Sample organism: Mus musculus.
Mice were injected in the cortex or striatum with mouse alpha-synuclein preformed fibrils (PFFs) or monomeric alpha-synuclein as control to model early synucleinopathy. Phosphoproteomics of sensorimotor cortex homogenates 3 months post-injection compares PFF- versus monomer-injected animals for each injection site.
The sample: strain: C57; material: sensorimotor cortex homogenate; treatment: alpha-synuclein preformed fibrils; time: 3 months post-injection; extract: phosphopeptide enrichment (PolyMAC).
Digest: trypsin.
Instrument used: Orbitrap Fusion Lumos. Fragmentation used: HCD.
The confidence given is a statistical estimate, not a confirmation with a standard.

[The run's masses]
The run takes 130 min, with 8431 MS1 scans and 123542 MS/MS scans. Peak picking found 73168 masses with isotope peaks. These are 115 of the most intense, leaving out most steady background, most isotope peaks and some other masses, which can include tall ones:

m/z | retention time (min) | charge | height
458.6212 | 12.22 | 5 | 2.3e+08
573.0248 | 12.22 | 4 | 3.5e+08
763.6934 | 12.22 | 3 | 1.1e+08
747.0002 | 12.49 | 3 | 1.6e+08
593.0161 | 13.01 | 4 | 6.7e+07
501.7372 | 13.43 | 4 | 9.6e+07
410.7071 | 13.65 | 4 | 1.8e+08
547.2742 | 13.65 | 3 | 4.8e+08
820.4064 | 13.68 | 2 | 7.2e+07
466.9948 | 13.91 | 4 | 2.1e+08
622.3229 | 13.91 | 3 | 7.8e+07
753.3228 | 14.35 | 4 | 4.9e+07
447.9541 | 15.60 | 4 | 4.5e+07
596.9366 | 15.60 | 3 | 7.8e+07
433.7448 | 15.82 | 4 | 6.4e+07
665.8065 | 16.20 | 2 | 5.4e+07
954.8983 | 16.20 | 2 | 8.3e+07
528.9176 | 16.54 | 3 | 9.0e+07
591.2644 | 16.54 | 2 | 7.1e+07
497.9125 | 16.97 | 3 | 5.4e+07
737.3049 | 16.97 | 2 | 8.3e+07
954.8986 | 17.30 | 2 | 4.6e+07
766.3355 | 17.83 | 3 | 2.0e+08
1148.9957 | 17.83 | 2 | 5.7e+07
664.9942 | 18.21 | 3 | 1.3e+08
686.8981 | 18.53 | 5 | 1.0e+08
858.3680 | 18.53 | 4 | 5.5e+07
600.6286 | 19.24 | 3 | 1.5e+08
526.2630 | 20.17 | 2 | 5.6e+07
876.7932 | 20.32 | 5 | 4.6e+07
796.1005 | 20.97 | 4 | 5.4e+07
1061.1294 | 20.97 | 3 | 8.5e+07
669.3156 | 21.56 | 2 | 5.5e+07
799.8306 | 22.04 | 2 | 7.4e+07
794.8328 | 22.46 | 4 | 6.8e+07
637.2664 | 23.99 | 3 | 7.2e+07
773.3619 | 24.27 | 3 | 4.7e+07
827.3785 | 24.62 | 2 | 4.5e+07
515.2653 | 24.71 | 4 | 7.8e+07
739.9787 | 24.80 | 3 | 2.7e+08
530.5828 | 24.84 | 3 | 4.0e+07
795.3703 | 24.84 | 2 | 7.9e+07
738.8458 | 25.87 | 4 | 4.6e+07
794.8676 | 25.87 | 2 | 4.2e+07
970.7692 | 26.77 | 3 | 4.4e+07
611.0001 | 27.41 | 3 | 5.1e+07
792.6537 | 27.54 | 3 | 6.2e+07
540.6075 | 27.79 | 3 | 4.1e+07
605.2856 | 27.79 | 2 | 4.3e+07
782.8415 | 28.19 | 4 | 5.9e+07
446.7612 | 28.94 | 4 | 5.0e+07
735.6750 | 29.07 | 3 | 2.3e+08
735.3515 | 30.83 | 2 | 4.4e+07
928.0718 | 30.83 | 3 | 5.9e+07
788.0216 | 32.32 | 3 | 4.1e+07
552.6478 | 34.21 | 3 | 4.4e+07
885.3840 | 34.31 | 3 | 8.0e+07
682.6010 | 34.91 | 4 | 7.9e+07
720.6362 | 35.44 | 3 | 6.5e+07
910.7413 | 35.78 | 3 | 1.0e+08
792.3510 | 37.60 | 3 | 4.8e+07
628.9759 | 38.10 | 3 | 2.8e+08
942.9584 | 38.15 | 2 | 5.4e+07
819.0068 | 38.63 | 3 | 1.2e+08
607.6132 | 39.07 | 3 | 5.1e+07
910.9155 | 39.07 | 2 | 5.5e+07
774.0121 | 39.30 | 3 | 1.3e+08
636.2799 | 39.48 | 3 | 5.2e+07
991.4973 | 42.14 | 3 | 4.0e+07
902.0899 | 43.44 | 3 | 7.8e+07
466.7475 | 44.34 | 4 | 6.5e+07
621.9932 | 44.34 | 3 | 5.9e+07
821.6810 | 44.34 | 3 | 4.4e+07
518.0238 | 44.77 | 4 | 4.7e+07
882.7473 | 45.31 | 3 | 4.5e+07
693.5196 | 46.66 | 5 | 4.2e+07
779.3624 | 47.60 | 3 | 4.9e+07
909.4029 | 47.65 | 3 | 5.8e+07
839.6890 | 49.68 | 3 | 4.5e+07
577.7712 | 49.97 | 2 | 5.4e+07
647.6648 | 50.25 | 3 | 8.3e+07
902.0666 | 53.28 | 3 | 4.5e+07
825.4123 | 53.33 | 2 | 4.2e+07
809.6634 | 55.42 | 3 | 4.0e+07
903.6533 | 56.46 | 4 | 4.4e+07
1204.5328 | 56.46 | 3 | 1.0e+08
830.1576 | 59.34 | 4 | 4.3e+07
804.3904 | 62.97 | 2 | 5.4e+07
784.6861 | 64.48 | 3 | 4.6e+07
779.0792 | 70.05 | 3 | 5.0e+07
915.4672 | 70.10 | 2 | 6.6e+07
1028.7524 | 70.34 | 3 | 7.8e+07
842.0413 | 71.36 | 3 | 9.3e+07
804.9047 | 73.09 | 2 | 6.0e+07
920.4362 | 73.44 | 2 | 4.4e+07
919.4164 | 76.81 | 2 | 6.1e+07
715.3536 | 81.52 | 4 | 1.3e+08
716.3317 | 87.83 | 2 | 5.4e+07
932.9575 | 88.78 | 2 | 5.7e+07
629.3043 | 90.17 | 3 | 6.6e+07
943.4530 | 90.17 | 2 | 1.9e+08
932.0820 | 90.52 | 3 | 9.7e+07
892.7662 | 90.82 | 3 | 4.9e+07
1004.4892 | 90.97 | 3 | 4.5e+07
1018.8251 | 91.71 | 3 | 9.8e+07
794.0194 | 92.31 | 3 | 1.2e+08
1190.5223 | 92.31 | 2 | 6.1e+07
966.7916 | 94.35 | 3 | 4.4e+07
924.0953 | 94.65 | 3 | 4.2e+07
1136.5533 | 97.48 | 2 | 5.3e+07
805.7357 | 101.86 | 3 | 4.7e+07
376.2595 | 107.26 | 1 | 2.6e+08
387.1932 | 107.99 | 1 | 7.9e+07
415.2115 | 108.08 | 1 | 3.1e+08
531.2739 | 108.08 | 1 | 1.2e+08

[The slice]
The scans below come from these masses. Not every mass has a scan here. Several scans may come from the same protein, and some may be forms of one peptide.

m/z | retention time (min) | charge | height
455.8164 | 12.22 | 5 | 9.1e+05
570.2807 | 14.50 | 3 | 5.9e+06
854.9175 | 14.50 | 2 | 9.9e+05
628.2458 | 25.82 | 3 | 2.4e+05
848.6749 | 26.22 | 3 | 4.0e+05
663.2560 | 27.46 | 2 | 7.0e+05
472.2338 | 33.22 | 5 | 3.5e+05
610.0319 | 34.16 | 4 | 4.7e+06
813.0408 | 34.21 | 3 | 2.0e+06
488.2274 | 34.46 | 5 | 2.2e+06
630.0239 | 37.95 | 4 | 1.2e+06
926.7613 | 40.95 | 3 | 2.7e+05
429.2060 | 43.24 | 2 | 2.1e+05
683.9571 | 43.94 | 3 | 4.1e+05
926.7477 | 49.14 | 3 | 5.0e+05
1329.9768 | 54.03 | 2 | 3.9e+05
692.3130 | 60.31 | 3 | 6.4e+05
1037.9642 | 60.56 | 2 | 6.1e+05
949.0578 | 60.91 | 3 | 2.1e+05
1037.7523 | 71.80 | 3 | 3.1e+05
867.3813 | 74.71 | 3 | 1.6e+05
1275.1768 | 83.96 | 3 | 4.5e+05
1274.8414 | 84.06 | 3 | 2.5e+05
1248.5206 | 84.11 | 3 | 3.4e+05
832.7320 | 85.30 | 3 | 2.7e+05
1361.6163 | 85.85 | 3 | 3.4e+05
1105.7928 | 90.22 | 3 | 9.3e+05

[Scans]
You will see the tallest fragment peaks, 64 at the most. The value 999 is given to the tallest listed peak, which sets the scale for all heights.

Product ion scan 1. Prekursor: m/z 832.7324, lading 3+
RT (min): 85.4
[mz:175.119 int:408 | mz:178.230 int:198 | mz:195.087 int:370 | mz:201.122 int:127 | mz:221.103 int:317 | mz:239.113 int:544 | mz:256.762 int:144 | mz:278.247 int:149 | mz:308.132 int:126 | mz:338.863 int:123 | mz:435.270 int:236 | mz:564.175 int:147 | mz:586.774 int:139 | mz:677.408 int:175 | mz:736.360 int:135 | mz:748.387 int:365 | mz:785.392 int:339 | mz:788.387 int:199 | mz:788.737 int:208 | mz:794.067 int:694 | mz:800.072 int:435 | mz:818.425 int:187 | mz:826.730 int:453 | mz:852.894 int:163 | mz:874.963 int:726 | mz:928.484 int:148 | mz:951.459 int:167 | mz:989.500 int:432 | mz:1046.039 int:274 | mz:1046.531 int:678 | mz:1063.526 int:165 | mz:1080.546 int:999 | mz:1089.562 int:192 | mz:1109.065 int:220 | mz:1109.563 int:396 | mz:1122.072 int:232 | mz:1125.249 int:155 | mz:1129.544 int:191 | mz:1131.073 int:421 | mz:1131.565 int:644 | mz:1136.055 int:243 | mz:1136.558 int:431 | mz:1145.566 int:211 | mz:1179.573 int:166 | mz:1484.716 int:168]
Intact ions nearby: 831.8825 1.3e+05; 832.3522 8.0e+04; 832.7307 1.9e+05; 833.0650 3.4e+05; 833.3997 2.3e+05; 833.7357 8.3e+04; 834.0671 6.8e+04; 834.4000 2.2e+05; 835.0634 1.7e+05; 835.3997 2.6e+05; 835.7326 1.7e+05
Sequence: HTS(ph)LNDLSLTRDEQEIEFLR - 0.99
Peak annotations:
  175.119 y1
  435.270 y3
  677.408 y5
  1063.526 y8
  818.425 y13^2
  874.963 y14^2
  989.500 y16^2
  1046.039 y17^2
  1129.544 y18^2
  239.113 b2
  1046.531 y8-NH3
  1080.546 y18-H3PO4^2
  1131.073 y19-H3PO4^2
  221.103 b2-H2O
  308.132 b3-H3PO4
  800.072 parent-H3PO4^3
  826.730 parent-H2O^3
  201.122 internal-LS
  1131.565 y19-H3PO4^2 13C

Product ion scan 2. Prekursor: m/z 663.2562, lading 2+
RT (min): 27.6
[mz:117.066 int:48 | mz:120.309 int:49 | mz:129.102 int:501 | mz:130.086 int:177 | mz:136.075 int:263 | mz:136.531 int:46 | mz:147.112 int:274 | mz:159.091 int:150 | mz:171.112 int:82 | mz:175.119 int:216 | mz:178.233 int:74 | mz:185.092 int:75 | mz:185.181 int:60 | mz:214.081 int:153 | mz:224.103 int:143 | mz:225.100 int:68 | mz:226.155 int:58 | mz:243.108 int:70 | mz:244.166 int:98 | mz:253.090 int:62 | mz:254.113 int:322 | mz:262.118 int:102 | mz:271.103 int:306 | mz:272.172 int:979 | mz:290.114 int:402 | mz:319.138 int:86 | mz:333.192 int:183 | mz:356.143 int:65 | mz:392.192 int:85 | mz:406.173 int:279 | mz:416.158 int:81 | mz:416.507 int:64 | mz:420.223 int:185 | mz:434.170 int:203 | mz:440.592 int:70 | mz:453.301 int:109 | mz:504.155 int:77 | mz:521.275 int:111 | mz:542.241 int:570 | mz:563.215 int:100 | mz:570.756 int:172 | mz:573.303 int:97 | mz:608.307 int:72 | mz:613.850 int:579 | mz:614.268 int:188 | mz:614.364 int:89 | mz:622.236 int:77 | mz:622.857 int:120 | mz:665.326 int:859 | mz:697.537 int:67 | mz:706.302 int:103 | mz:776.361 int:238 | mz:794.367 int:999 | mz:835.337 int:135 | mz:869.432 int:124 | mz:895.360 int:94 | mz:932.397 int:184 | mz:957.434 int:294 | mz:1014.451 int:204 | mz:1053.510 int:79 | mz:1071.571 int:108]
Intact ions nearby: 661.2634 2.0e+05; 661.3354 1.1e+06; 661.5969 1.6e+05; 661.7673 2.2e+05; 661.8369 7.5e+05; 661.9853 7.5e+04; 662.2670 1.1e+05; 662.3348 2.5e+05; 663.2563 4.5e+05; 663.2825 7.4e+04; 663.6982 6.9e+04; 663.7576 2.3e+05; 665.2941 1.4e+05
Sequence: SGS(ph)GYEGSTSWK - 0.98
Peak annotations:
  147.112 y1
  333.192 y2
  420.223 y3
  521.275 y4
  608.307 y5
  665.326 y6
  794.367 y7
  957.434 y8
  1014.451 y9
  129.102 y1-H2O
  130.086 y1-NH3
  776.361 y7-H2O
  542.241 y10-H3PO4^2
  570.756 y11-H3PO4^2
  214.081 b3-H3PO4
  271.103 b4-H3PO4
  434.170 b5-H3PO4
  563.215 b6-H3PO4
  117.066 a2
  614.268 parent-H3PO4^2
  136.075 imm. Y
  159.091 imm. W

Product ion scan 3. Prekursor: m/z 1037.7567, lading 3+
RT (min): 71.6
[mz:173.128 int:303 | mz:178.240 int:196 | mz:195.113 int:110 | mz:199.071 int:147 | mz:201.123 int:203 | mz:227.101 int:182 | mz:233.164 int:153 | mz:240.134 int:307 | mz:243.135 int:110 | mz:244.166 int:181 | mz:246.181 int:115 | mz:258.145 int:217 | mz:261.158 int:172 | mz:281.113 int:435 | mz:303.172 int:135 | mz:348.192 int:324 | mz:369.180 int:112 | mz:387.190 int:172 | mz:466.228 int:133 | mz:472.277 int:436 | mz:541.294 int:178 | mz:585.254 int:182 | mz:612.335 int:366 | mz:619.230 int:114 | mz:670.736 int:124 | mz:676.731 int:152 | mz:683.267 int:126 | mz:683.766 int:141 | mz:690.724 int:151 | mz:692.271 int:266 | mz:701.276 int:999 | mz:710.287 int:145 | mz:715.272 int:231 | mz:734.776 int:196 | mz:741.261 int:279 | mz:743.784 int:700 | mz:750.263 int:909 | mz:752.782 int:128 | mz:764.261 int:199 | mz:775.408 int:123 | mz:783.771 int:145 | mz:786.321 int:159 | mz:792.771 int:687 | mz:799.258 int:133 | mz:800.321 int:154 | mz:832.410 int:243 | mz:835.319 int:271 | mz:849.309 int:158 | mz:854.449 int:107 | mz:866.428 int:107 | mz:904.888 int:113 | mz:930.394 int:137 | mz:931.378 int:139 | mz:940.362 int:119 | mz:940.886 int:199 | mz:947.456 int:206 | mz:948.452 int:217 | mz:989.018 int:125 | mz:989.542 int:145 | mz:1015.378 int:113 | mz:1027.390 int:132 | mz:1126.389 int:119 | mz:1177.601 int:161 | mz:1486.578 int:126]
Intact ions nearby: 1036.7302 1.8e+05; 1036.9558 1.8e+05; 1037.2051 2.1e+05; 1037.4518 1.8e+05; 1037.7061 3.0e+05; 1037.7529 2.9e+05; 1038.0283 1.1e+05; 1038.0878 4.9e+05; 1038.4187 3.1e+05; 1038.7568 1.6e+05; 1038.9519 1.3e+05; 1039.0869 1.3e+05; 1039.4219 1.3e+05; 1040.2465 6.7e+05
Sequence: SLFLEQS(ph)SAGQYTNSDEEDGYAS(ph)PEVK - 0.35; SLFLEQSS(ph)AGQYTNSDEEDGYAS(ph)PEVK - 0.25; SLFLEQSSAGQYTNS(ph)DEEDGYAS(ph)PEVK - 0.15; SLFLEQSSAGQYT(ph)NSDEEDGYAS(ph)PEVK - 0.05
The site of the modification is ambiguous.
Peak annotations, assuming the first:
  246.181 y2
  472.277 y4
  930.394 y8
  201.123 b2
  348.192 b3
  541.294 y5-H3PO4
  612.335 y6-H3PO4
  173.128 a2

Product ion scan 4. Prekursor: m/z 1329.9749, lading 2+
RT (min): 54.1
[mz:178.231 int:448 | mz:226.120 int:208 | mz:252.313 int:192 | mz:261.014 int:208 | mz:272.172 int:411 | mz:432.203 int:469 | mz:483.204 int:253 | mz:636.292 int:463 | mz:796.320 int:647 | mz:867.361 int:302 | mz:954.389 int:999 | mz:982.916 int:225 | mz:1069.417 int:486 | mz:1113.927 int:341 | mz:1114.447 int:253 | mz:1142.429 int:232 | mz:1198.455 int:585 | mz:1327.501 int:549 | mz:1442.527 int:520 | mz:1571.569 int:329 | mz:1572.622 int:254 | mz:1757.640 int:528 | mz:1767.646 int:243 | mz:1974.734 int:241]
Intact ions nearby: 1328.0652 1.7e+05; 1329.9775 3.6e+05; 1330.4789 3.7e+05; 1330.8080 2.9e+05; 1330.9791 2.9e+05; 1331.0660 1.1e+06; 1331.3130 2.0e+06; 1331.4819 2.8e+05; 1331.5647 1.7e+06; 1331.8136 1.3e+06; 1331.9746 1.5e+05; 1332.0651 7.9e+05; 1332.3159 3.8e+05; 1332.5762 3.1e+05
Sequence: VC(cam)GPS(ph)SSFGEEDEEDSAC(cam)GFC(cam)PR - 0.55; VC(cam)GPSS(ph)SFGEEDEEDSAC(cam)GFC(cam)PR - 0.25; VC(cam)GPSSS(ph)FGEEDEEDSAC(cam)GFC(cam)PR - 0.20
The site of the modification is ambiguous.
Peak annotations, assuming the first:
  272.172 y2
  432.203 y3
  636.292 y5
  796.320 y6
  867.361 y7
  954.389 y8
  1069.417 y9
  1198.455 y10
  1327.501 y11
  1442.527 y12
  1571.569 y13
  1757.640 y15
  483.204 b5-H3PO4

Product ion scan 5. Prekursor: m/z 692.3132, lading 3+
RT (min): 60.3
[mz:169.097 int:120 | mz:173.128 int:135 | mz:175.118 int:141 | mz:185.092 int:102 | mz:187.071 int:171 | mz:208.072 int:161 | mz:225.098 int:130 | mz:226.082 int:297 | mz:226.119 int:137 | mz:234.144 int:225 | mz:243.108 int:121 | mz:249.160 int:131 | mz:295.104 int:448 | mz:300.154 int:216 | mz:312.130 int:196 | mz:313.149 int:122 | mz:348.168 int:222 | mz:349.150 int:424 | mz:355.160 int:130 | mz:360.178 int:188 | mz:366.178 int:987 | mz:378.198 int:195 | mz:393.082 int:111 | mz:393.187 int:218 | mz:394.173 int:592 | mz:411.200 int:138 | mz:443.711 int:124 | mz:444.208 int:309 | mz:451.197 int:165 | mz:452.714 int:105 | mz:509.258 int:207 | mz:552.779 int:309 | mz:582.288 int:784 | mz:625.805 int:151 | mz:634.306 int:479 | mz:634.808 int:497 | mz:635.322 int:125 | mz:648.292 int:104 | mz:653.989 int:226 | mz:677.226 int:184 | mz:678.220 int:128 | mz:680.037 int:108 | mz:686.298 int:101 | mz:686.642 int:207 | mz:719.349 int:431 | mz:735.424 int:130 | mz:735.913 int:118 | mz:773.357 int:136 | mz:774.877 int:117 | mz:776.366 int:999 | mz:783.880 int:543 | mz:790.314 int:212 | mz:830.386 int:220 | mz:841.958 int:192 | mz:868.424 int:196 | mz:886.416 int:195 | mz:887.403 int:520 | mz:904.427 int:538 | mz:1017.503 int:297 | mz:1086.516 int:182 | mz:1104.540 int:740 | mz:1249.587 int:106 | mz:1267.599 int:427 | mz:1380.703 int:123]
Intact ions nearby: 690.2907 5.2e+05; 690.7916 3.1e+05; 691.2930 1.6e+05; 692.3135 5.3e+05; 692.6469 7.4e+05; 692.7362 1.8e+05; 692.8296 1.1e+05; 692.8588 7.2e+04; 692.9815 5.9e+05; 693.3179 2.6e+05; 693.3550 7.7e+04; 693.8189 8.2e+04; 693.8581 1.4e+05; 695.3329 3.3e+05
Sequence: QNS(ph)VGEIYSLQGHGFGSSK - 0.99
Peak annotations:
  234.144 y2
  378.198 y4
  582.288 y6
  719.349 y7
  360.178 y7^2
  776.366 y8
  904.427 y9
  452.714 y9^2
  1017.503 y10
  509.258 y10^2
  1104.540 y11
  552.779 y11^2
  1267.599 y12
  634.306 y12^2
  1380.703 y13
  783.880 y15^2
  243.108 b2
  886.416 y9-H2O
  887.403 y9-NH3
  443.711 y9-H2O^2
  444.208 y9-NH3^2
  1249.587 y12-H2O
  774.877 y15-H2O^2
  225.098 b2-H2O
  226.082 b2-NH3
  312.130 b3-H3PO4
  393.082 b3-NH3
  411.200 b4-H3PO4
  677.226 b6-H2O
  678.220 b6-NH3
  790.314 b7-H2O
  686.642 parent-NH3^3
  187.071 internal-GE
  300.154 internal-GEI
  349.150 internal-GFGS
  634.808 y12^2 13C

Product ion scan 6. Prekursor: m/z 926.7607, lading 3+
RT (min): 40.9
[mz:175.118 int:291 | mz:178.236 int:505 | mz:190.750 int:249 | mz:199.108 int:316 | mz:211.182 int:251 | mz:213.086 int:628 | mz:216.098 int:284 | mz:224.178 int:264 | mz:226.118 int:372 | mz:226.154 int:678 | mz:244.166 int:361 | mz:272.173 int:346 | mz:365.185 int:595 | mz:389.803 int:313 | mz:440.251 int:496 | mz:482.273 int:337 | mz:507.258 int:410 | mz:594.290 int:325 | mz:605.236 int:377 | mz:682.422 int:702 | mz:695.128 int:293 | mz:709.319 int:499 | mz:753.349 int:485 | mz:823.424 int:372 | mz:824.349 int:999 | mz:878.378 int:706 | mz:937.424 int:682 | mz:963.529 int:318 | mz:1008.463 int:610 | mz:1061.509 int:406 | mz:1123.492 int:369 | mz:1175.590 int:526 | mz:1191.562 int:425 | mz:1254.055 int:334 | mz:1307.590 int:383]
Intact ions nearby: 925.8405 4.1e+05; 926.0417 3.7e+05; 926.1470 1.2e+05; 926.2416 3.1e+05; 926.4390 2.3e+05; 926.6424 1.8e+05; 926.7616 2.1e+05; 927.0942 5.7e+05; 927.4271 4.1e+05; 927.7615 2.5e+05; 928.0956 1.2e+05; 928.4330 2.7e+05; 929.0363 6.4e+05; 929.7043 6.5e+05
Sequence: KLTNPKS(ph)PDPDPTGQNALDDSAASMK - 0.90
Peak annotations:
  365.185 y3
  507.258 y5
  594.290 y6
  709.319 y7
  824.349 y8
  937.424 y9
  1008.463 y10
  1307.590 y13
  753.349 y15^2
  682.422 b6
  1061.509 b9
  224.178 b2-H2O
  440.251 b4-NH3
  963.529 b9-H3PO4
  482.273 b9-H3PO4^2
  1175.590 b11-H3PO4
  199.108 internal-PT
  213.086 internal-PD
  216.098 internal-TN
  226.154 internal-PK
  605.236 internal-PKS(ph)PD

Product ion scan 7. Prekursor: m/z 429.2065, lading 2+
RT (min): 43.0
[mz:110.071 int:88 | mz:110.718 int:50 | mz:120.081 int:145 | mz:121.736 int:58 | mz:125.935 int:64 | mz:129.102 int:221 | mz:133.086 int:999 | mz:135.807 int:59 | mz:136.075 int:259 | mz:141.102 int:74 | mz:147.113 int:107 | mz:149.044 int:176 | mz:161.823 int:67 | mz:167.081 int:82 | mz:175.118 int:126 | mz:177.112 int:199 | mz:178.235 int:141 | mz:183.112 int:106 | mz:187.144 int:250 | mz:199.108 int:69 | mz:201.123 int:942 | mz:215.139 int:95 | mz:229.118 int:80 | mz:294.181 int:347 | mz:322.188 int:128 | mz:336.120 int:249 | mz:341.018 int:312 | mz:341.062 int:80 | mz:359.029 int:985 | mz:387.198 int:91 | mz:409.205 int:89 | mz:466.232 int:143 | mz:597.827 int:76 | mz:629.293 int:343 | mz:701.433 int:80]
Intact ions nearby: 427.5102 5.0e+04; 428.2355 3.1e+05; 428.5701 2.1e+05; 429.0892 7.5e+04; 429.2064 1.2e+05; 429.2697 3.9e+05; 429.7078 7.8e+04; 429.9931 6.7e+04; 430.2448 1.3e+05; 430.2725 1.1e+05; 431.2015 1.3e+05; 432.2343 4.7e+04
Sequence: DLYGDFK - 0.90
Peak annotations:
  147.113 y1
  294.181 y2
  409.205 y3
  466.232 y4
  629.293 y5
  229.118 b2
  129.102 y1-H2O
  201.123 a2
  336.120 internal-YGD
  120.081 imm. F
  136.075 imm. Y

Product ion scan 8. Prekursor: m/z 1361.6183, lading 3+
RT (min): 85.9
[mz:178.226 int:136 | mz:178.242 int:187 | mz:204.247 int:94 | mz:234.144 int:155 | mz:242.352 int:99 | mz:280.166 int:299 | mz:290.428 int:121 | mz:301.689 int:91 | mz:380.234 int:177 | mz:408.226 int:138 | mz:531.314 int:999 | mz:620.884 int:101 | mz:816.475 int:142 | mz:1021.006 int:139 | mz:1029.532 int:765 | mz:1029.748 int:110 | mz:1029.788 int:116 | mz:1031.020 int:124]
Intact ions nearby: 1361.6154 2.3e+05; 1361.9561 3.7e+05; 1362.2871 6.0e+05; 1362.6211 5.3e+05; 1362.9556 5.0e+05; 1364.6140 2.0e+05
Sequence: AGS(ph)PLC(cam)NSNLQDSEEDVEPPSYHLFREDATLPSLSK - 0.45; AGSPLC(cam)NSNLQDS(ph)EEDVEPPSYHLFREDATLPSLSK - 0.10; AGSPLC(cam)NS(ph)NLQDSEEDVEPPSYHLFREDATLPSLSK - 0.05
The site of the modification is ambiguous.
Peak annotations, assuming the first:
  234.144 y2
  531.314 y5
  816.475 y8
  1029.532 y18^2
  1021.006 y18-NH3^2
  408.226 b5-H3PO4

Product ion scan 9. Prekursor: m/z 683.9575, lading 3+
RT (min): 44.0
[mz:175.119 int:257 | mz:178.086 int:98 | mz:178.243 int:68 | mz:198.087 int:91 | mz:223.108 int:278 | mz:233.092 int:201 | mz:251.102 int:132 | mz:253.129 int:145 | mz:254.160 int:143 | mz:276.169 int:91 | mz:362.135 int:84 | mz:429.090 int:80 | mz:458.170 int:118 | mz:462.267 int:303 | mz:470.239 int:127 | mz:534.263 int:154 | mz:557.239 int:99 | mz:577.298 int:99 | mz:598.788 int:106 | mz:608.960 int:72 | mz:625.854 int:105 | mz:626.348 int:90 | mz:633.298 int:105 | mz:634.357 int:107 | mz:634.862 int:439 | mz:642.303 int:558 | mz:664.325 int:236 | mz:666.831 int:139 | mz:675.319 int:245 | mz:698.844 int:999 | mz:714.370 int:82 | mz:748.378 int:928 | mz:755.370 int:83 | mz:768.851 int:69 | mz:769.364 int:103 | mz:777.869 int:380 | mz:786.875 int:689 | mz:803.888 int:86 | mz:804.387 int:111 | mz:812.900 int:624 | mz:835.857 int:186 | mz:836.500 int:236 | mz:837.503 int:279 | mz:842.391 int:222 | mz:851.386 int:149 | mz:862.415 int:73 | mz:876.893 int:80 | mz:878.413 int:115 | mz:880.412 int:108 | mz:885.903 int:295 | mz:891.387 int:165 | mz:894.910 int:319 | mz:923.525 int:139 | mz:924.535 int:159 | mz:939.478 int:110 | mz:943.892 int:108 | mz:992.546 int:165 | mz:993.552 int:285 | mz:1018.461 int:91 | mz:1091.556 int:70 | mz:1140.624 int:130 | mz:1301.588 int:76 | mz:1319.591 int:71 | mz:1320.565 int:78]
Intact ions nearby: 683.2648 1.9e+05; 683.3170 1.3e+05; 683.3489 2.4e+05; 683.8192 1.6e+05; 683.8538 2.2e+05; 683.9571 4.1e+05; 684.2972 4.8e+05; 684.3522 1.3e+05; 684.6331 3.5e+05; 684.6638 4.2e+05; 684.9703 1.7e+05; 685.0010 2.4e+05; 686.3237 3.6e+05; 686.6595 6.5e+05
Sequence: YSEPRPWS(ph)STDSDSSLR - 0.50; YSEPRPWSS(ph)TDSDSSLR - 0.40; YSEPRPWSST(ph)DSDSSLR - 0.05
The site of the modification is ambiguous.
Peak annotations, assuming the first:
  175.119 y1
  462.267 y4
  577.298 y5
  664.325 y6
  880.412 y8
  835.857 y14^2
  943.892 y16^2
  251.102 b2
  633.298 b5
  1319.591 y12-H3PO4
  786.875 y14-H3PO4^2
  851.386 y15-H3PO4^2
  891.387 y15-H2O^2
  894.910 y16-H3PO4^2
  233.092 b2-H2O
  362.135 b3-H2O
  223.108 a2
  470.239 internal-SEPR

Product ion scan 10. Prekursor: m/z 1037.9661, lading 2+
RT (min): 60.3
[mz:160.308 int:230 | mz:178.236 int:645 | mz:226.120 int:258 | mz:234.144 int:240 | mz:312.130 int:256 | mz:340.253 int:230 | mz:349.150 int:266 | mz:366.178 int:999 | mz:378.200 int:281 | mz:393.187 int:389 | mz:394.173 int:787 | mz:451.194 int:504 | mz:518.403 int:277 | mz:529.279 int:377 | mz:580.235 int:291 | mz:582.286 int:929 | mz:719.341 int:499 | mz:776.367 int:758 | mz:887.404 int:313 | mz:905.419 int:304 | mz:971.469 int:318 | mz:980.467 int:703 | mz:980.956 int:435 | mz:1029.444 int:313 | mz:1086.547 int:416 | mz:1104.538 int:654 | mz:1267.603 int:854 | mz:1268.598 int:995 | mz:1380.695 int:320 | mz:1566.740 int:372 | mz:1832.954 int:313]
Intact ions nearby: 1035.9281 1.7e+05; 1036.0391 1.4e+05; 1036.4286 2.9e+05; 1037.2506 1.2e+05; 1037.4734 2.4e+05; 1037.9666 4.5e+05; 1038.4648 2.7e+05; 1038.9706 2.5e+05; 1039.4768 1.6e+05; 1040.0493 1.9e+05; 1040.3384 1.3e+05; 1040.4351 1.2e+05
Same neutral mass as scan 5, at another charge and at about the same time. Shared peaks include that scan's y2, y4, y6, y7, y8, y11, y12 and y13.
Sequence: QNS(ph)VGEIYSLQGHGFGSSK - 0.99
Peak annotations:
  234.144 y2
  378.200 y4
  582.286 y6
  719.341 y7
  776.367 y8
  1104.538 y11
  1267.603 y12
  1380.695 y13
  1566.740 y15
  887.404 y9-NH3
  312.130 b3-H3PO4
  1029.444 parent-NH3^2
  349.150 internal-GFGS
  1268.598 y12 13C

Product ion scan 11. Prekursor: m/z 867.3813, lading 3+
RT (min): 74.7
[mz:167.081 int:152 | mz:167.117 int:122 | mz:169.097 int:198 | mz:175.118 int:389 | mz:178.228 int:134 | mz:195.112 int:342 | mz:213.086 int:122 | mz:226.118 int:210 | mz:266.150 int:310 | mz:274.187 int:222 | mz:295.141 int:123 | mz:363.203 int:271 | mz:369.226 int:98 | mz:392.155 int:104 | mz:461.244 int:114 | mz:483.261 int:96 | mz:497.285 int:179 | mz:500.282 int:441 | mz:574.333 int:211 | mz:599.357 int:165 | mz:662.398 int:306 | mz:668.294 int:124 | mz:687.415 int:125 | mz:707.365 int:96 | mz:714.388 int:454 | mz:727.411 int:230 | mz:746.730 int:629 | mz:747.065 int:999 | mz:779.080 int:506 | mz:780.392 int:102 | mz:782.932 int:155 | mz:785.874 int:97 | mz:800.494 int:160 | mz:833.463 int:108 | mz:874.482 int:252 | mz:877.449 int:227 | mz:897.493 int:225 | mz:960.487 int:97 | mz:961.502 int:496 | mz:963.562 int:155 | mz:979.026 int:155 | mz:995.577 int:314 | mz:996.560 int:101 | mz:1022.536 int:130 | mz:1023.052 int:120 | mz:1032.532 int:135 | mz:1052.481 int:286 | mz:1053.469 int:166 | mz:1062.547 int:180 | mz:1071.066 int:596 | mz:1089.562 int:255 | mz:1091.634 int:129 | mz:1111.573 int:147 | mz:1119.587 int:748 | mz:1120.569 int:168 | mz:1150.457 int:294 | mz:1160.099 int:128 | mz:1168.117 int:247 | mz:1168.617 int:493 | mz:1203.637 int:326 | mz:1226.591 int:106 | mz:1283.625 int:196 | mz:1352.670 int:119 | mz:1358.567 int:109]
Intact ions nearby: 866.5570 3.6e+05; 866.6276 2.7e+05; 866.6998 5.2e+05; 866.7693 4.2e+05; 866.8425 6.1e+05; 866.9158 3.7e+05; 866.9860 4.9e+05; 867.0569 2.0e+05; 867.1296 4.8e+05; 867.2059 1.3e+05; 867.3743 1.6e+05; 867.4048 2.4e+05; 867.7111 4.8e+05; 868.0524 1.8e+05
Sequence: VVTTHS(ph)SGWDPS(ph)PGASFQVPEVR - 0.25; VVTTHSS(ph)GWDPS(ph)PGASFQVPEVR - 0.25; VVT(ph)THSSGWDPS(ph)PGASFQVPEVR - 0.20; VVTT(ph)HSSGWDPS(ph)PGASFQVPEVR - 0.20
The site of the modification is ambiguous.
Peak annotations, assuming the first:
  175.118 y1
  274.187 y2
  500.282 y4
  599.357 y5
  727.411 y6
  874.482 y7
  961.502 y8
  1032.532 y9
  1089.562 y10
  1150.457 b10
  483.261 y4-NH3
  1168.617 y11-H2O
  1352.670 y13-H3PO4
  1052.481 b10-H3PO4
  226.118 internal-PGA

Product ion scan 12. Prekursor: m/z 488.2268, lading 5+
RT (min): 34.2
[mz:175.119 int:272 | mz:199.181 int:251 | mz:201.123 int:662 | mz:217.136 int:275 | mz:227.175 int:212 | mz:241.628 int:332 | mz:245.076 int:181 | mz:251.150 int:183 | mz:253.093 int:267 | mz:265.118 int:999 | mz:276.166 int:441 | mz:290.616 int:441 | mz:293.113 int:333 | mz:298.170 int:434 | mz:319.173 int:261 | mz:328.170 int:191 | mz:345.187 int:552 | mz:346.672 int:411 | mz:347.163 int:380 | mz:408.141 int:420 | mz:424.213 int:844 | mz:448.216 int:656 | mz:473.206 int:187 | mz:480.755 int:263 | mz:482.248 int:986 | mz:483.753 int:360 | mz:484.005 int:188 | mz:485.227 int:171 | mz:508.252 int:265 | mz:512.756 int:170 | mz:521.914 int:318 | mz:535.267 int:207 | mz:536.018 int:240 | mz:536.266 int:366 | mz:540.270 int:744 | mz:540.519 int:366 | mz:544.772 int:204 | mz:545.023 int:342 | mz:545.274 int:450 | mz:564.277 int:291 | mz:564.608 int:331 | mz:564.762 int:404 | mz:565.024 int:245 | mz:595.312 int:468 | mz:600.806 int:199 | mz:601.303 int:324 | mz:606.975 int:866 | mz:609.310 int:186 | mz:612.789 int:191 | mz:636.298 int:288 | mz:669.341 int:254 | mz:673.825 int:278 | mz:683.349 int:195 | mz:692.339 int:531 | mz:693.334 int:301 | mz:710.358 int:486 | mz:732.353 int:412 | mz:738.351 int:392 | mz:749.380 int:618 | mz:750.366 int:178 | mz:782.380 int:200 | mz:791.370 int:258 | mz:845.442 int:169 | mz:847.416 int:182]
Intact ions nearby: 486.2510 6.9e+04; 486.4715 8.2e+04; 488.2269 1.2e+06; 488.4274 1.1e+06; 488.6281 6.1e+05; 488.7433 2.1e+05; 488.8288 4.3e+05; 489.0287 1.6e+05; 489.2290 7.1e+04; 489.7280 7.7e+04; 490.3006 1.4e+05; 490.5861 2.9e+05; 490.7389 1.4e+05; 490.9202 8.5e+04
Sequence: YEDIKSKEEQELHDIHS(ph)TR - 0.95; YEDIKSKEEQELHDIHST(ph)R - 0.05
The site of the modification is ambiguous.
Peak annotations, assuming the first:
  175.119 y1
  276.166 y2
  290.616 y4^2
  347.163 y5^2
  473.206 y7^2
  293.113 b2
  408.141 b3
  345.187 y3-H3PO4
  482.248 y4-H3PO4
  241.628 y4-H3PO4^2
  298.170 y5-H3PO4^2
  710.358 y6-H3PO4
  480.755 y8-H3PO4^2
  545.274 y9-H3PO4^2
  609.310 y10-H3PO4^2
  673.825 y11-H3PO4^2
  847.416 b7-NH3
  424.213 b7-NH3^2
  738.351 b12-NH3^2
  265.118 a2
  508.252 internal-QELH

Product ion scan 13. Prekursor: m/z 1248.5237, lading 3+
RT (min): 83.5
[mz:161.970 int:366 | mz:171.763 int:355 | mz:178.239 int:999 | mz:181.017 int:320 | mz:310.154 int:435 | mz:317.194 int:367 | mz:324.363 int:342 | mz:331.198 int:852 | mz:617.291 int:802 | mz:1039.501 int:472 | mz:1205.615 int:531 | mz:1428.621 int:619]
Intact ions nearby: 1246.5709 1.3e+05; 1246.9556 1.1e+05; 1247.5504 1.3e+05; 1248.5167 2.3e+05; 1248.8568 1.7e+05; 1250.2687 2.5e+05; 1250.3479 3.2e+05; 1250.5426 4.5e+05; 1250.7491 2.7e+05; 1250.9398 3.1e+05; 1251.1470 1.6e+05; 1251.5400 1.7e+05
Sequence: THAVSVSDEISGDETDDY(ph)AEIIDEEDTYTMPSK as its M+1 isotope - 0.45; THAVSVSDEISGDET(ph)DDYAEIIDEEDTYTMPSK as its M+1 isotope - 0.05; THAVSVSDEIS(ph)GDETDDYAEIIDEEDTYTMPSK as its M+1 isotope - 0.05
The site of the modification is ambiguous.
Peak annotations, assuming the first:
  331.198 y3
  1428.621 y12
  310.154 b3
  1039.501 b10

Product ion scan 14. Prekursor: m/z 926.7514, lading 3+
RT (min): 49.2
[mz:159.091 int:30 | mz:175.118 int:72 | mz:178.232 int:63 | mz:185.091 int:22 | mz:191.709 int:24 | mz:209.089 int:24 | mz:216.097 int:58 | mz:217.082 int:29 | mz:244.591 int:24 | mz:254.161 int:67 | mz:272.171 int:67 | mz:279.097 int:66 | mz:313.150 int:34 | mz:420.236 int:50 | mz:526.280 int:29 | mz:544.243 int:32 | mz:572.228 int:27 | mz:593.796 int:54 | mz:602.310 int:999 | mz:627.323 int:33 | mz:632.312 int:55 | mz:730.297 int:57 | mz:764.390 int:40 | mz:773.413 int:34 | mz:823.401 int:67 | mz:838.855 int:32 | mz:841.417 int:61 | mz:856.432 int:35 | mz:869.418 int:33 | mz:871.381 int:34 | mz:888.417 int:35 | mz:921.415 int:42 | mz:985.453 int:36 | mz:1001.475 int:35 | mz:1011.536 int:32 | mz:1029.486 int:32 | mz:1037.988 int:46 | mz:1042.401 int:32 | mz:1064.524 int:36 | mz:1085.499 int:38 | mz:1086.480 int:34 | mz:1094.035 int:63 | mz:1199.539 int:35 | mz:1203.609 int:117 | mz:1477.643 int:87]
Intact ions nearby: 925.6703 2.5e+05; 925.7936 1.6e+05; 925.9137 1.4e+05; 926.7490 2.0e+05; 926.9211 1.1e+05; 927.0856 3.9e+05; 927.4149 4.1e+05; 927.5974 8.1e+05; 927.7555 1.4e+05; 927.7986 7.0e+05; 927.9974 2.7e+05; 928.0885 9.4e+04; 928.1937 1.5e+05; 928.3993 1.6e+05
Sequence: YDSQLS(ph)SNEEKVDPGERPESYLR - 0.60; YDSQLSS(ph)NEEKVDPGERPESYLR - 0.30
The site of the modification is ambiguous.
Peak annotations, assuming the first:
  175.118 y1
  764.390 y6
  1203.609 y10
  602.310 y10^2
  773.413 y13^2
  1086.480 y18^2
  279.097 b2
  593.796 y10-NH3^2
  1094.035 y19-H3PO4^2
  1477.643 b13-H3PO4
  216.097 internal-SQ
  217.082 internal-ES
  254.161 internal-RP

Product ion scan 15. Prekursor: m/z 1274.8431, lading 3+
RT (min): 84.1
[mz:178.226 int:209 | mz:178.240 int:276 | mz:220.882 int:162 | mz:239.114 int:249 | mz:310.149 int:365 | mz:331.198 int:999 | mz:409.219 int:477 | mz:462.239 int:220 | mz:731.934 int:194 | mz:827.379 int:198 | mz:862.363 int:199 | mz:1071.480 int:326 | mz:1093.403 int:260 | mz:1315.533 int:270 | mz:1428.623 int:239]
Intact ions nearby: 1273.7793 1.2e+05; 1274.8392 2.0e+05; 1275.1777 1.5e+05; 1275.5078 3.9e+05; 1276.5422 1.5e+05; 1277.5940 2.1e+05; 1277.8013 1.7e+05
Sequence: THAVSVS(ph)DEIS(ph)GDETDDYAEIIDEEDTYTMPSK - 0.20; THAVS(ph)VSDEIS(ph)GDETDDYAEIIDEEDTYTMPSK - 0.10; THAVS(ph)VS(ph)DEISGDETDDYAEIIDEEDTYTMPSK - 0.10; THAVSVS(ph)DEISGDET(ph)DDYAEIIDEEDTYTMPSK - 0.10
The site of the modification is ambiguous.
Peak annotations, assuming the first:
  331.198 y3
  462.239 y4
  1071.480 y9
  1315.533 y11
  1428.623 y12
  239.114 b2
  310.149 b3
  409.219 b4

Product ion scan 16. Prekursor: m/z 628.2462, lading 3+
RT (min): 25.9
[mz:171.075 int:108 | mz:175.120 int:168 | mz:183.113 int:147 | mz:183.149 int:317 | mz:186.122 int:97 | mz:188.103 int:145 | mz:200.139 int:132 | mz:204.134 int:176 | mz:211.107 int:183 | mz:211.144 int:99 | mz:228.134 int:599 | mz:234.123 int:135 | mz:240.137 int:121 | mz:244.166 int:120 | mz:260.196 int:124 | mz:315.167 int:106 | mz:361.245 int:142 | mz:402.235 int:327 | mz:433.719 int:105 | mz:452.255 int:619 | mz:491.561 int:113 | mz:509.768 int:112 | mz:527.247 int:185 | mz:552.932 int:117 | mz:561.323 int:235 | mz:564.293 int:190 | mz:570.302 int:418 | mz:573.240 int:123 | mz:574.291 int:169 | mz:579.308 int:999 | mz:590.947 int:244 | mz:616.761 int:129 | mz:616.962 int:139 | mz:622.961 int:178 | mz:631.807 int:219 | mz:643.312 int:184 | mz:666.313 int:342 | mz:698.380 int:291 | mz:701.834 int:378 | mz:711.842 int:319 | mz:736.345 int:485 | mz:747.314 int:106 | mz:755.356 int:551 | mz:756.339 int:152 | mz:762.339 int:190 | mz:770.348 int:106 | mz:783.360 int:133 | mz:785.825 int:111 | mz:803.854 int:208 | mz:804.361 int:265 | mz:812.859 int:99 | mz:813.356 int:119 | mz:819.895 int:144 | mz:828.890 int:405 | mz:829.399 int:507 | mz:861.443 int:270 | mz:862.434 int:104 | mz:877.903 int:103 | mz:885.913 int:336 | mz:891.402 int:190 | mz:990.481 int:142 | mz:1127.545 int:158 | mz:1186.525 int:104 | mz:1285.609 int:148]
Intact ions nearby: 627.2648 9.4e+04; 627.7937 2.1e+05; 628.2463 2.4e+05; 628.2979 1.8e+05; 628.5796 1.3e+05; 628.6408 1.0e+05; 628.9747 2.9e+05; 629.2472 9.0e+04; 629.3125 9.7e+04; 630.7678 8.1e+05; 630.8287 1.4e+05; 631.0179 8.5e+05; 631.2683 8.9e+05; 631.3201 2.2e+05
Sequence: NT(ph)SAS(ph)DEDERLSVGSR - 0.50; NTS(ph)AS(ph)DEDERLSVGSR - 0.40
The site of the modification is ambiguous.
Peak annotations, assuming the first:
  175.120 y1
  452.255 y8^2
  509.768 y9^2
  574.291 y10^2
  631.807 y11^2
  666.313 y12-H3PO4^2
  701.834 y13-H3PO4^2
  785.825 y14-NH3^2
Another precursor seems to contribute: LNFSHGTHEYHAETIK [z=3] - b2 228.134, y2 260.196, y3 361.245, y5 561.323, y9 1127.545, b10 1186.525

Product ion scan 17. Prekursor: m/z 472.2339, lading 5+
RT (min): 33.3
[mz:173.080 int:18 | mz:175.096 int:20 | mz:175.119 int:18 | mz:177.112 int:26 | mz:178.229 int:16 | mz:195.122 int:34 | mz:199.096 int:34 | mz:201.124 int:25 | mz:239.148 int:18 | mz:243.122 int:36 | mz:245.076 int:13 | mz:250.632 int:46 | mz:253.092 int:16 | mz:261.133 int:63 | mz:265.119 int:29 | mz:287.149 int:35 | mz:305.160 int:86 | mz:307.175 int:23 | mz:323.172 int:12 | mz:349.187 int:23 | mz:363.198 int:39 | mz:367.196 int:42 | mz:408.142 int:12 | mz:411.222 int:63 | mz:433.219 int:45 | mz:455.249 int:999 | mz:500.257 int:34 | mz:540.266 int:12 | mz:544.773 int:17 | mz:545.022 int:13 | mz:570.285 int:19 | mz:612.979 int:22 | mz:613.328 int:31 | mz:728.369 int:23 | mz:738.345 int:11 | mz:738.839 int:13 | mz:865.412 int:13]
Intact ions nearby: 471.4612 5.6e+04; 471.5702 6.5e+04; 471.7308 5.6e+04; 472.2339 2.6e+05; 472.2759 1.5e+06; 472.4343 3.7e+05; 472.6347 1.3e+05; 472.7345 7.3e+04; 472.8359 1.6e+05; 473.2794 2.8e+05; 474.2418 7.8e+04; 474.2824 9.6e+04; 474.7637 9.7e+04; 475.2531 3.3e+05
Against scan 12, the neutral mass is about 79.96 Da lighter. The peaks in common include that scan's b3 and y1. Moved by the same mass, divided by the ion's charge: scan 12's y4^2 to 250.632, y5^2 to 307.175, y7^2 to 433.219.
Sequence: YEDIKSKEEQELHDIHSTR - 0.99
Peak annotations:
  175.119 y1
  363.198 y3
  500.257 y4
  250.632 y4^2
  307.175 y5^2
  728.369 y6
  433.219 y7^2
  570.285 y14^3
  612.979 y15^3
  408.142 b3
  738.839 y12-NH3^2
  738.345 b12-NH3^2
  265.119 a2

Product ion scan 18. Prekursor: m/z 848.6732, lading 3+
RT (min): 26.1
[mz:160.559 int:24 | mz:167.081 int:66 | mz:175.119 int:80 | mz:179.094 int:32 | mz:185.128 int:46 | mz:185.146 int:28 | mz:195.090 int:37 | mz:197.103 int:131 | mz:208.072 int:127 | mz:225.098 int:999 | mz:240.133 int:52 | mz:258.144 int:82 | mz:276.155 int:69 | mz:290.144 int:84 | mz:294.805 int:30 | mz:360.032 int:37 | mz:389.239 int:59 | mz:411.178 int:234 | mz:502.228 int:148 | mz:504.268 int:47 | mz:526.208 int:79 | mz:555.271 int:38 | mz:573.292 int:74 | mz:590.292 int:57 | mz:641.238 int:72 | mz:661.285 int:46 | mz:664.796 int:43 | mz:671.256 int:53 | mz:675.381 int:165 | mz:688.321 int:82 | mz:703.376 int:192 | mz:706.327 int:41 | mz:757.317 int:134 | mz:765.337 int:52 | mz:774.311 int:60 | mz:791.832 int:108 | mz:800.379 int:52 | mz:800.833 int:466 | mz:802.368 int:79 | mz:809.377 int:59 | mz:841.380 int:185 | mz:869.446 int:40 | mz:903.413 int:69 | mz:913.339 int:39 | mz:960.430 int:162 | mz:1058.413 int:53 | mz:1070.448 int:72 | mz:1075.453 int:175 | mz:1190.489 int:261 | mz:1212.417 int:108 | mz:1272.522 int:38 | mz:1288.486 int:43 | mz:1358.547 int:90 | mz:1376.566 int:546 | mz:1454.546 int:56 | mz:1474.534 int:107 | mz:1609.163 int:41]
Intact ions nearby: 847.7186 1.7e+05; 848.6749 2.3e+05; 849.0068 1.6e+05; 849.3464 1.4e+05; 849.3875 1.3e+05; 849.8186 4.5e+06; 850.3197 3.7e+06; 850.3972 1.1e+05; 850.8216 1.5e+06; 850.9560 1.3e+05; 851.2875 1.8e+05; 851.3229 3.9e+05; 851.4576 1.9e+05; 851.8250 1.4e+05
Sequence: RGSTTSIPS(ph)PQS(ph)DGGDPNQPDDR - 0.90
Peak annotations:
  175.119 y1
  290.144 y2
  502.228 y4
  841.380 y7
  1070.448 y10
  590.292 b6
  703.376 b7
  1474.534 b13
  197.103 b2-NH3
  869.446 b9-H3PO4
  671.256 b12-H2O^2
  1376.566 b13-H3PO4
  675.381 a7

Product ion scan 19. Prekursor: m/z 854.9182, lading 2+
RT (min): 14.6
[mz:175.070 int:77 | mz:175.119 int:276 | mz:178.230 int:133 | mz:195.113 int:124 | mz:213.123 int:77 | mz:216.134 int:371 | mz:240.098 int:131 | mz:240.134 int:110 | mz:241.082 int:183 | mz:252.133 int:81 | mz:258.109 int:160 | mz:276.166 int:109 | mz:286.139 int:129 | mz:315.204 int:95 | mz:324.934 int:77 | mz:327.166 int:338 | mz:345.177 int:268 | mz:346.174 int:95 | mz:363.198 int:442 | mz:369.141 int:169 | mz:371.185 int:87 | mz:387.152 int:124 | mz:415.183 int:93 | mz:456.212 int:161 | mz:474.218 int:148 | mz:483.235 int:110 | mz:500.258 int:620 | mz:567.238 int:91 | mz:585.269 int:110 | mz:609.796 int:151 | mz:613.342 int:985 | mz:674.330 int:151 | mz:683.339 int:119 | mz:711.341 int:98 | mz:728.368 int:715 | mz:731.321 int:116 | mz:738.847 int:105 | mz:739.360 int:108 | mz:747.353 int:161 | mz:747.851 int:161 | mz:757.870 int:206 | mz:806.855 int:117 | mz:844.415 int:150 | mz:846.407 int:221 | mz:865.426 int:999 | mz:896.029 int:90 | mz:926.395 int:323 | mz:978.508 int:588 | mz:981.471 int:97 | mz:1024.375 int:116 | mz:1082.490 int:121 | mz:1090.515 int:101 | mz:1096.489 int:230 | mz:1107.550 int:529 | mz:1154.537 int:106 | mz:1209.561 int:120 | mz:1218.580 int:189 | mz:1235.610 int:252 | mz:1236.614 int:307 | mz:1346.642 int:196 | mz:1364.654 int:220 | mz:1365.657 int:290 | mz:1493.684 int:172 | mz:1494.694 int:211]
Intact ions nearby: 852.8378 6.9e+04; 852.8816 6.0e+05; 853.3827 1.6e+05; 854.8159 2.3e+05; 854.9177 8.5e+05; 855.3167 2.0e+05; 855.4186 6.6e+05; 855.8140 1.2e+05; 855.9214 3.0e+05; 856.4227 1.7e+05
Compared with scan 17, this peptide measures about 648.31 Da lighter. The peaks in common include that scan's y1, y3, y4 and y6.
Sequence: SKEEQELHDIHSTR - 0.99
Peak annotations:
  175.119 y1
  276.166 y2
  363.198 y3
  500.258 y4
  613.342 y5
  728.368 y6
  865.426 y7
  978.508 y8
  1107.550 y9
  1235.610 y10
  1364.654 y11
  1493.684 y12
  747.353 y12^2
  216.134 b2
  345.177 b3
  474.218 b4
  731.321 b6
  981.471 b8
  1096.489 b9
  1346.642 b11
  346.174 y3-NH3
  483.235 y4-NH3
  711.341 y6-NH3
  1218.580 y10-NH3
  609.796 y10-NH3^2
  327.166 b3-H2O
  456.212 b4-H2O
  846.407 parent-NH3^2
  240.098 internal-EQ-H2O
  258.109 internal-EQ
  369.141 internal-EEQ-H2O
  387.152 internal-EEQ
  747.851 y12^2 13C
  1236.614 y10 13C
  1365.657 y11 13C
  1494.694 y12 13C

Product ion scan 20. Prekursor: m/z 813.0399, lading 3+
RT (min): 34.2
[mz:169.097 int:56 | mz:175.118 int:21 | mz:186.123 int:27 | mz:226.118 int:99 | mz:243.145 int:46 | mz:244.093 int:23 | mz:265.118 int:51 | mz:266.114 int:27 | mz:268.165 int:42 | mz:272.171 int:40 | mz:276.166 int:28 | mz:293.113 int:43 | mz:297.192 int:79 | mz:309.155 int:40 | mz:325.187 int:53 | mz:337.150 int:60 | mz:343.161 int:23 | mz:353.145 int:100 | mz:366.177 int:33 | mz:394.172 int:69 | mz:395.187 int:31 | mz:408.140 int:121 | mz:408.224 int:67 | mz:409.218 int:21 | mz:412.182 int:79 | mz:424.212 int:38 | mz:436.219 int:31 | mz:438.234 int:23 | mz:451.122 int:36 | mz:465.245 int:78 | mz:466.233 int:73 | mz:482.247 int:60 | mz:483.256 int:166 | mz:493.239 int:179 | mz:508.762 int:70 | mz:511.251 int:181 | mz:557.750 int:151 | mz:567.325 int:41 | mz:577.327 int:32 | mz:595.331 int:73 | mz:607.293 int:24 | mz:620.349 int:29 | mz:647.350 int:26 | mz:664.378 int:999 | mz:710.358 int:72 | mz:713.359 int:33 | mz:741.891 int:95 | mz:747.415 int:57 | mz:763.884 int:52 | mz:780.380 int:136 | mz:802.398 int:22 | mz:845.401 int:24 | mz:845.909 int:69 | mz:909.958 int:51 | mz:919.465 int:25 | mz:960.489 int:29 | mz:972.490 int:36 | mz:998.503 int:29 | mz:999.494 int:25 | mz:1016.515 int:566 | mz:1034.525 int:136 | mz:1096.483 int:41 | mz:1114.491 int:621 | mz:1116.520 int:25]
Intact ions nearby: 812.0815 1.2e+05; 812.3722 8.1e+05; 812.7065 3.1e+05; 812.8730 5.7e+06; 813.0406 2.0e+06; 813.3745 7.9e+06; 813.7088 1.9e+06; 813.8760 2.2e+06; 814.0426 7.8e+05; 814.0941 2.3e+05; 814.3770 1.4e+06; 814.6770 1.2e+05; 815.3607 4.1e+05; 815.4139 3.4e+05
Same neutral mass as scan 12, in a different charge state and at about the same time. The peaks in common include scan 12's b2, b3, y1 and y2.
Sequence: YEDIKSKEEQELHDIHS(ph)TR - 0.85
Peak annotations:
  175.118 y1
  276.166 y2
  293.113 b2
  408.140 b3
  482.247 y4-H3PO4
  595.331 y5-H3PO4
  710.358 y6-H3PO4
  960.489 y8-H3PO4
  802.398 y13-H3PO4^2
  845.909 y14-H3PO4^2
  909.958 y15-H3PO4^2
  424.212 b7-NH3^2
  265.118 a2
  780.380 parent-H3PO4^3

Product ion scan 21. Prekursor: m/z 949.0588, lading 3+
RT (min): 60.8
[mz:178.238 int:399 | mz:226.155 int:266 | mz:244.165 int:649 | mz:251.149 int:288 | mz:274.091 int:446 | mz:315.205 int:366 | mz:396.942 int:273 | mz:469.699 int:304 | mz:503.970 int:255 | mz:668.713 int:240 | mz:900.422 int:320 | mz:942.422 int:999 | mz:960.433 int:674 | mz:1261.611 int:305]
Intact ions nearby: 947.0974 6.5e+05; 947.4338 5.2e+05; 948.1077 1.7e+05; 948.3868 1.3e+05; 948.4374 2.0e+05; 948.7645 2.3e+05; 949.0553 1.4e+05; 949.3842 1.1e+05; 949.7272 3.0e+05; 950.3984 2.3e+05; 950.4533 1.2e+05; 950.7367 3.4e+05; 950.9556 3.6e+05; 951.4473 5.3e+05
Sequence: NPYLLS(ph)EEEDGDGDASIENSDAEAPK - 0.20; NPYLLSEEEDGDGDAS(ph)IENSDAEAPK - 0.15; NPY(ph)LLSEEEDGDGDASIENSDAEAPK - 0.15; NPYLLSEEEDGDGDASIENS(ph)DAEAPK - 0.10
The site of the modification is ambiguous.
Peak annotations, assuming the first:
  244.165 y2
  315.205 y3
  960.433 y9
  226.155 y2-H2O
  942.422 y9-H2O

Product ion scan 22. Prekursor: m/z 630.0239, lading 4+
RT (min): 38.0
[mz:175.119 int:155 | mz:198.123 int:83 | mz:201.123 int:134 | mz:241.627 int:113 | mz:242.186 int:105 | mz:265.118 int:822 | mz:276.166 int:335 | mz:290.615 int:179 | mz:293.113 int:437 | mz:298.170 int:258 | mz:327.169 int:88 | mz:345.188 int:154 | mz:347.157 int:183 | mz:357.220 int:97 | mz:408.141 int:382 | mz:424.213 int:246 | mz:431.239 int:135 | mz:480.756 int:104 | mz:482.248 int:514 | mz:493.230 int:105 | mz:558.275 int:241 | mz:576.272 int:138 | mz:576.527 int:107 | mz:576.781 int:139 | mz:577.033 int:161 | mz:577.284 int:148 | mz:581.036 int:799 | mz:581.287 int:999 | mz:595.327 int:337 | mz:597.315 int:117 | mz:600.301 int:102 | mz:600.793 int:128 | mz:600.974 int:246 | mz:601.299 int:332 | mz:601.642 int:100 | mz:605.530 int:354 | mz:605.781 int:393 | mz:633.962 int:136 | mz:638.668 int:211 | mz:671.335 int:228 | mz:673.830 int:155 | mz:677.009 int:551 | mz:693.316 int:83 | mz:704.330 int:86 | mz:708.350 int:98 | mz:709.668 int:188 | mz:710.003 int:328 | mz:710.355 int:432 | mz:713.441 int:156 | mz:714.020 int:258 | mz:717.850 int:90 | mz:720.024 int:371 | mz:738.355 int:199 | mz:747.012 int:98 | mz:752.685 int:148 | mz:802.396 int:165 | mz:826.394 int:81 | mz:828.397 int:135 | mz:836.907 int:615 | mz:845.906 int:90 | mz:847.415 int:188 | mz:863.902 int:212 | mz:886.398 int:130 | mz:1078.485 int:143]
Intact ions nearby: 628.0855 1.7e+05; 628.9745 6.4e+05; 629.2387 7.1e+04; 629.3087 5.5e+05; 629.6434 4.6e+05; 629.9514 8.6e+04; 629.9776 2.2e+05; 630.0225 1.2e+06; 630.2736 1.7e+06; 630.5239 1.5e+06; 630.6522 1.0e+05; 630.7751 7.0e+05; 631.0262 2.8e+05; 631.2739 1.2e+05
Against scan 20, the neutral mass is about 79.97 Da heavier. Recurring here: scan 20's b2, b3, y1 and y2.
Sequence: YEDIKS(ph)KEEQELHDIHS(ph)TR - 0.95
Peak annotations:
  175.119 y1
  276.166 y2
  290.615 y4^2
  347.157 y5^2
  293.113 b2
  408.141 b3
  345.188 y3-H3PO4
  482.248 y4-H3PO4
  241.627 y4-H3PO4^2
  595.327 y5-H3PO4
  298.170 y5-H3PO4^2
  710.355 y6-H3PO4
  847.415 y7-H3PO4
  424.213 y7-H3PO4^2
  480.756 y8-H3PO4^2
  673.830 y11-H3PO4^2
  802.396 y13-H3PO4^2
  863.902 b14-H3PO4^2
  265.118 a2
  605.530 parent-H3PO4^4
  605.781 parent-H3PO4^4 13C

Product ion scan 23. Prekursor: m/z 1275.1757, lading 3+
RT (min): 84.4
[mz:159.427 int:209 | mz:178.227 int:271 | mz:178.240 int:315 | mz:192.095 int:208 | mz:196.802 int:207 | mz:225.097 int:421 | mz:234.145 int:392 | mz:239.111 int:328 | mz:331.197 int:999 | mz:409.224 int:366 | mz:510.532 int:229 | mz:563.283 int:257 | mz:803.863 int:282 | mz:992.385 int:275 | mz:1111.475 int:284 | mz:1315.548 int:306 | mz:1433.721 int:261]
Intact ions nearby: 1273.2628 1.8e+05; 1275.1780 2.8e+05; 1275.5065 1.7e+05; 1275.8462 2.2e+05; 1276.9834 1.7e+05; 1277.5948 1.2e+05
Sequence: THAVSVS(ph)DEIS(ph)GDETDDYAEIIDEEDTYTMPSK as its M+1 isotope - 0.10; THAVS(ph)VSDEIS(ph)GDETDDYAEIIDEEDTYTMPSK as its M+1 isotope - 0.05; THAVS(ph)VS(ph)DEISGDETDDYAEIIDEEDTYTMPSK as its M+1 isotope - 0.05; THAVSVS(ph)DEISGDET(ph)DDYAEIIDEEDTYTMPSK as its M+1 isotope - 0.05
The site of the modification is ambiguous.
Peak annotations, assuming the first:
  234.145 y2
  331.197 y3
  563.283 y5
  1315.548 y11
  239.111 b2
  409.224 b4
  992.385 b18-H3PO4^2

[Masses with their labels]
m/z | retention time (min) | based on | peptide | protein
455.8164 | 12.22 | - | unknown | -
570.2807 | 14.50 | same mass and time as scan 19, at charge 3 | SKEEQELHDIHSTR | Gpm6a
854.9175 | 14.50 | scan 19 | SKEEQELHDIHSTR | Gpm6a
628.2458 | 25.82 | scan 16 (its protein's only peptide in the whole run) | NT(ph)SAS(ph)DEDERLSVGSR (site uncertain) | Lrrfip1 (or a close relative) (rests on one peptide)
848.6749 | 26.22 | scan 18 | RGSTTSIPS(ph)PQS(ph)DGGDPNQPDDR | Mb21d2
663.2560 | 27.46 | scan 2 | SGS(ph)GYEGSTSWK | Clec2l
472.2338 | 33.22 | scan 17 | YEDIKSKEEQELHDIHSTR | Gpm6a
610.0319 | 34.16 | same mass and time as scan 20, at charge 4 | YEDIKSKEEQELHDIHS(ph)TR | Gpm6a
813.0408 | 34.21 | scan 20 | YEDIKSKEEQELHDIHS(ph)TR | Gpm6a
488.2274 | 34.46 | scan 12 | YEDIKSKEEQELHDIHS(ph)TR (site uncertain) | Gpm6a
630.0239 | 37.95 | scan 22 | YEDIKS(ph)KEEQELHDIHS(ph)TR | Gpm6a
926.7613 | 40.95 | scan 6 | KLTNPKS(ph)PDPDPTGQNALDDSAASMK | Aftph
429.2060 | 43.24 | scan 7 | DLYGDFK | Gpm6a
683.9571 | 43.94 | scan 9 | YSEPRPWS(ph)STDSDSSLR (site uncertain) | R3hdm1
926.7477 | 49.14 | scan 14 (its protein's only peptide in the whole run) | YDSQLS(ph)SNEEKVDPGERPESYLR (site uncertain) | Slc39a6 (rests on one peptide)
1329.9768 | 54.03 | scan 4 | VC(cam)GPS(ph)SSFGEEDEEDSAC(cam)GFC(cam)PR (site uncertain) | Ddhd1
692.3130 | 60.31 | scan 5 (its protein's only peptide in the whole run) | QNS(ph)VGEIYSLQGHGFGSSK | Dok6 (rests on one peptide)
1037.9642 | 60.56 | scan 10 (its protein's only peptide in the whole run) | QNS(ph)VGEIYSLQGHGFGSSK | Dok6 (rests on one peptide)
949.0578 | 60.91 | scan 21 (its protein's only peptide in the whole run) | NPYLLS(ph)EEEDGDGDASIENSDAEAPK (only a guess) | Nemf, if the peptide is right (rests on one peptide)
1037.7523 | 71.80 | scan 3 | SLFLEQS(ph)SAGQYTNSDEEDGYAS(ph)PEVK (site uncertain) | Rimbp2
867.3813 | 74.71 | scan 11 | VVTTHS(ph)SGWDPS(ph)PGASFQVPEVR (site uncertain) | Map6d1
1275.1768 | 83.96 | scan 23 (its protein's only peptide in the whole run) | THAVSVS(ph)DEIS(ph)GDETDDYAEIIDEEDTYTMPSK as its M+1 isotope (only a guess) | Ptk2, if the peptide is right (rests on one peptide)
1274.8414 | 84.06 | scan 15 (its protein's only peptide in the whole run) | THAVSVS(ph)DEIS(ph)GDETDDYAEIIDEEDTYTMPSK (only a guess) | Ptk2, if the peptide is right (rests on one peptide)
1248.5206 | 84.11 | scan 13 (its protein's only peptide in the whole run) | THAVSVSDEISGDETDDY(ph)AEIIDEEDTYTMPSK as its M+1 isotope (only a guess) | Ptk2, if the peptide is right (rests on one peptide)
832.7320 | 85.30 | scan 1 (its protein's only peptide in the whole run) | HTS(ph)LNDLSLTRDEQEIEFLR | Jakmip1 (rests on one peptide)
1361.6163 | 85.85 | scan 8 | AGS(ph)PLC(cam)NSNLQDSEEDVEPPSYHLFREDATLPSLSK (only a guess) | Arhgap35, if the peptide is right
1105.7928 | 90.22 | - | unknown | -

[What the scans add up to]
- Scans 7, 12, 17, 19, 20 and 22: 3 peptides of Neuronal membrane glycoprotein M6-a (Gpm6a, P35802). These scans cover residues 112-118 and 251-269 of its 278 residues.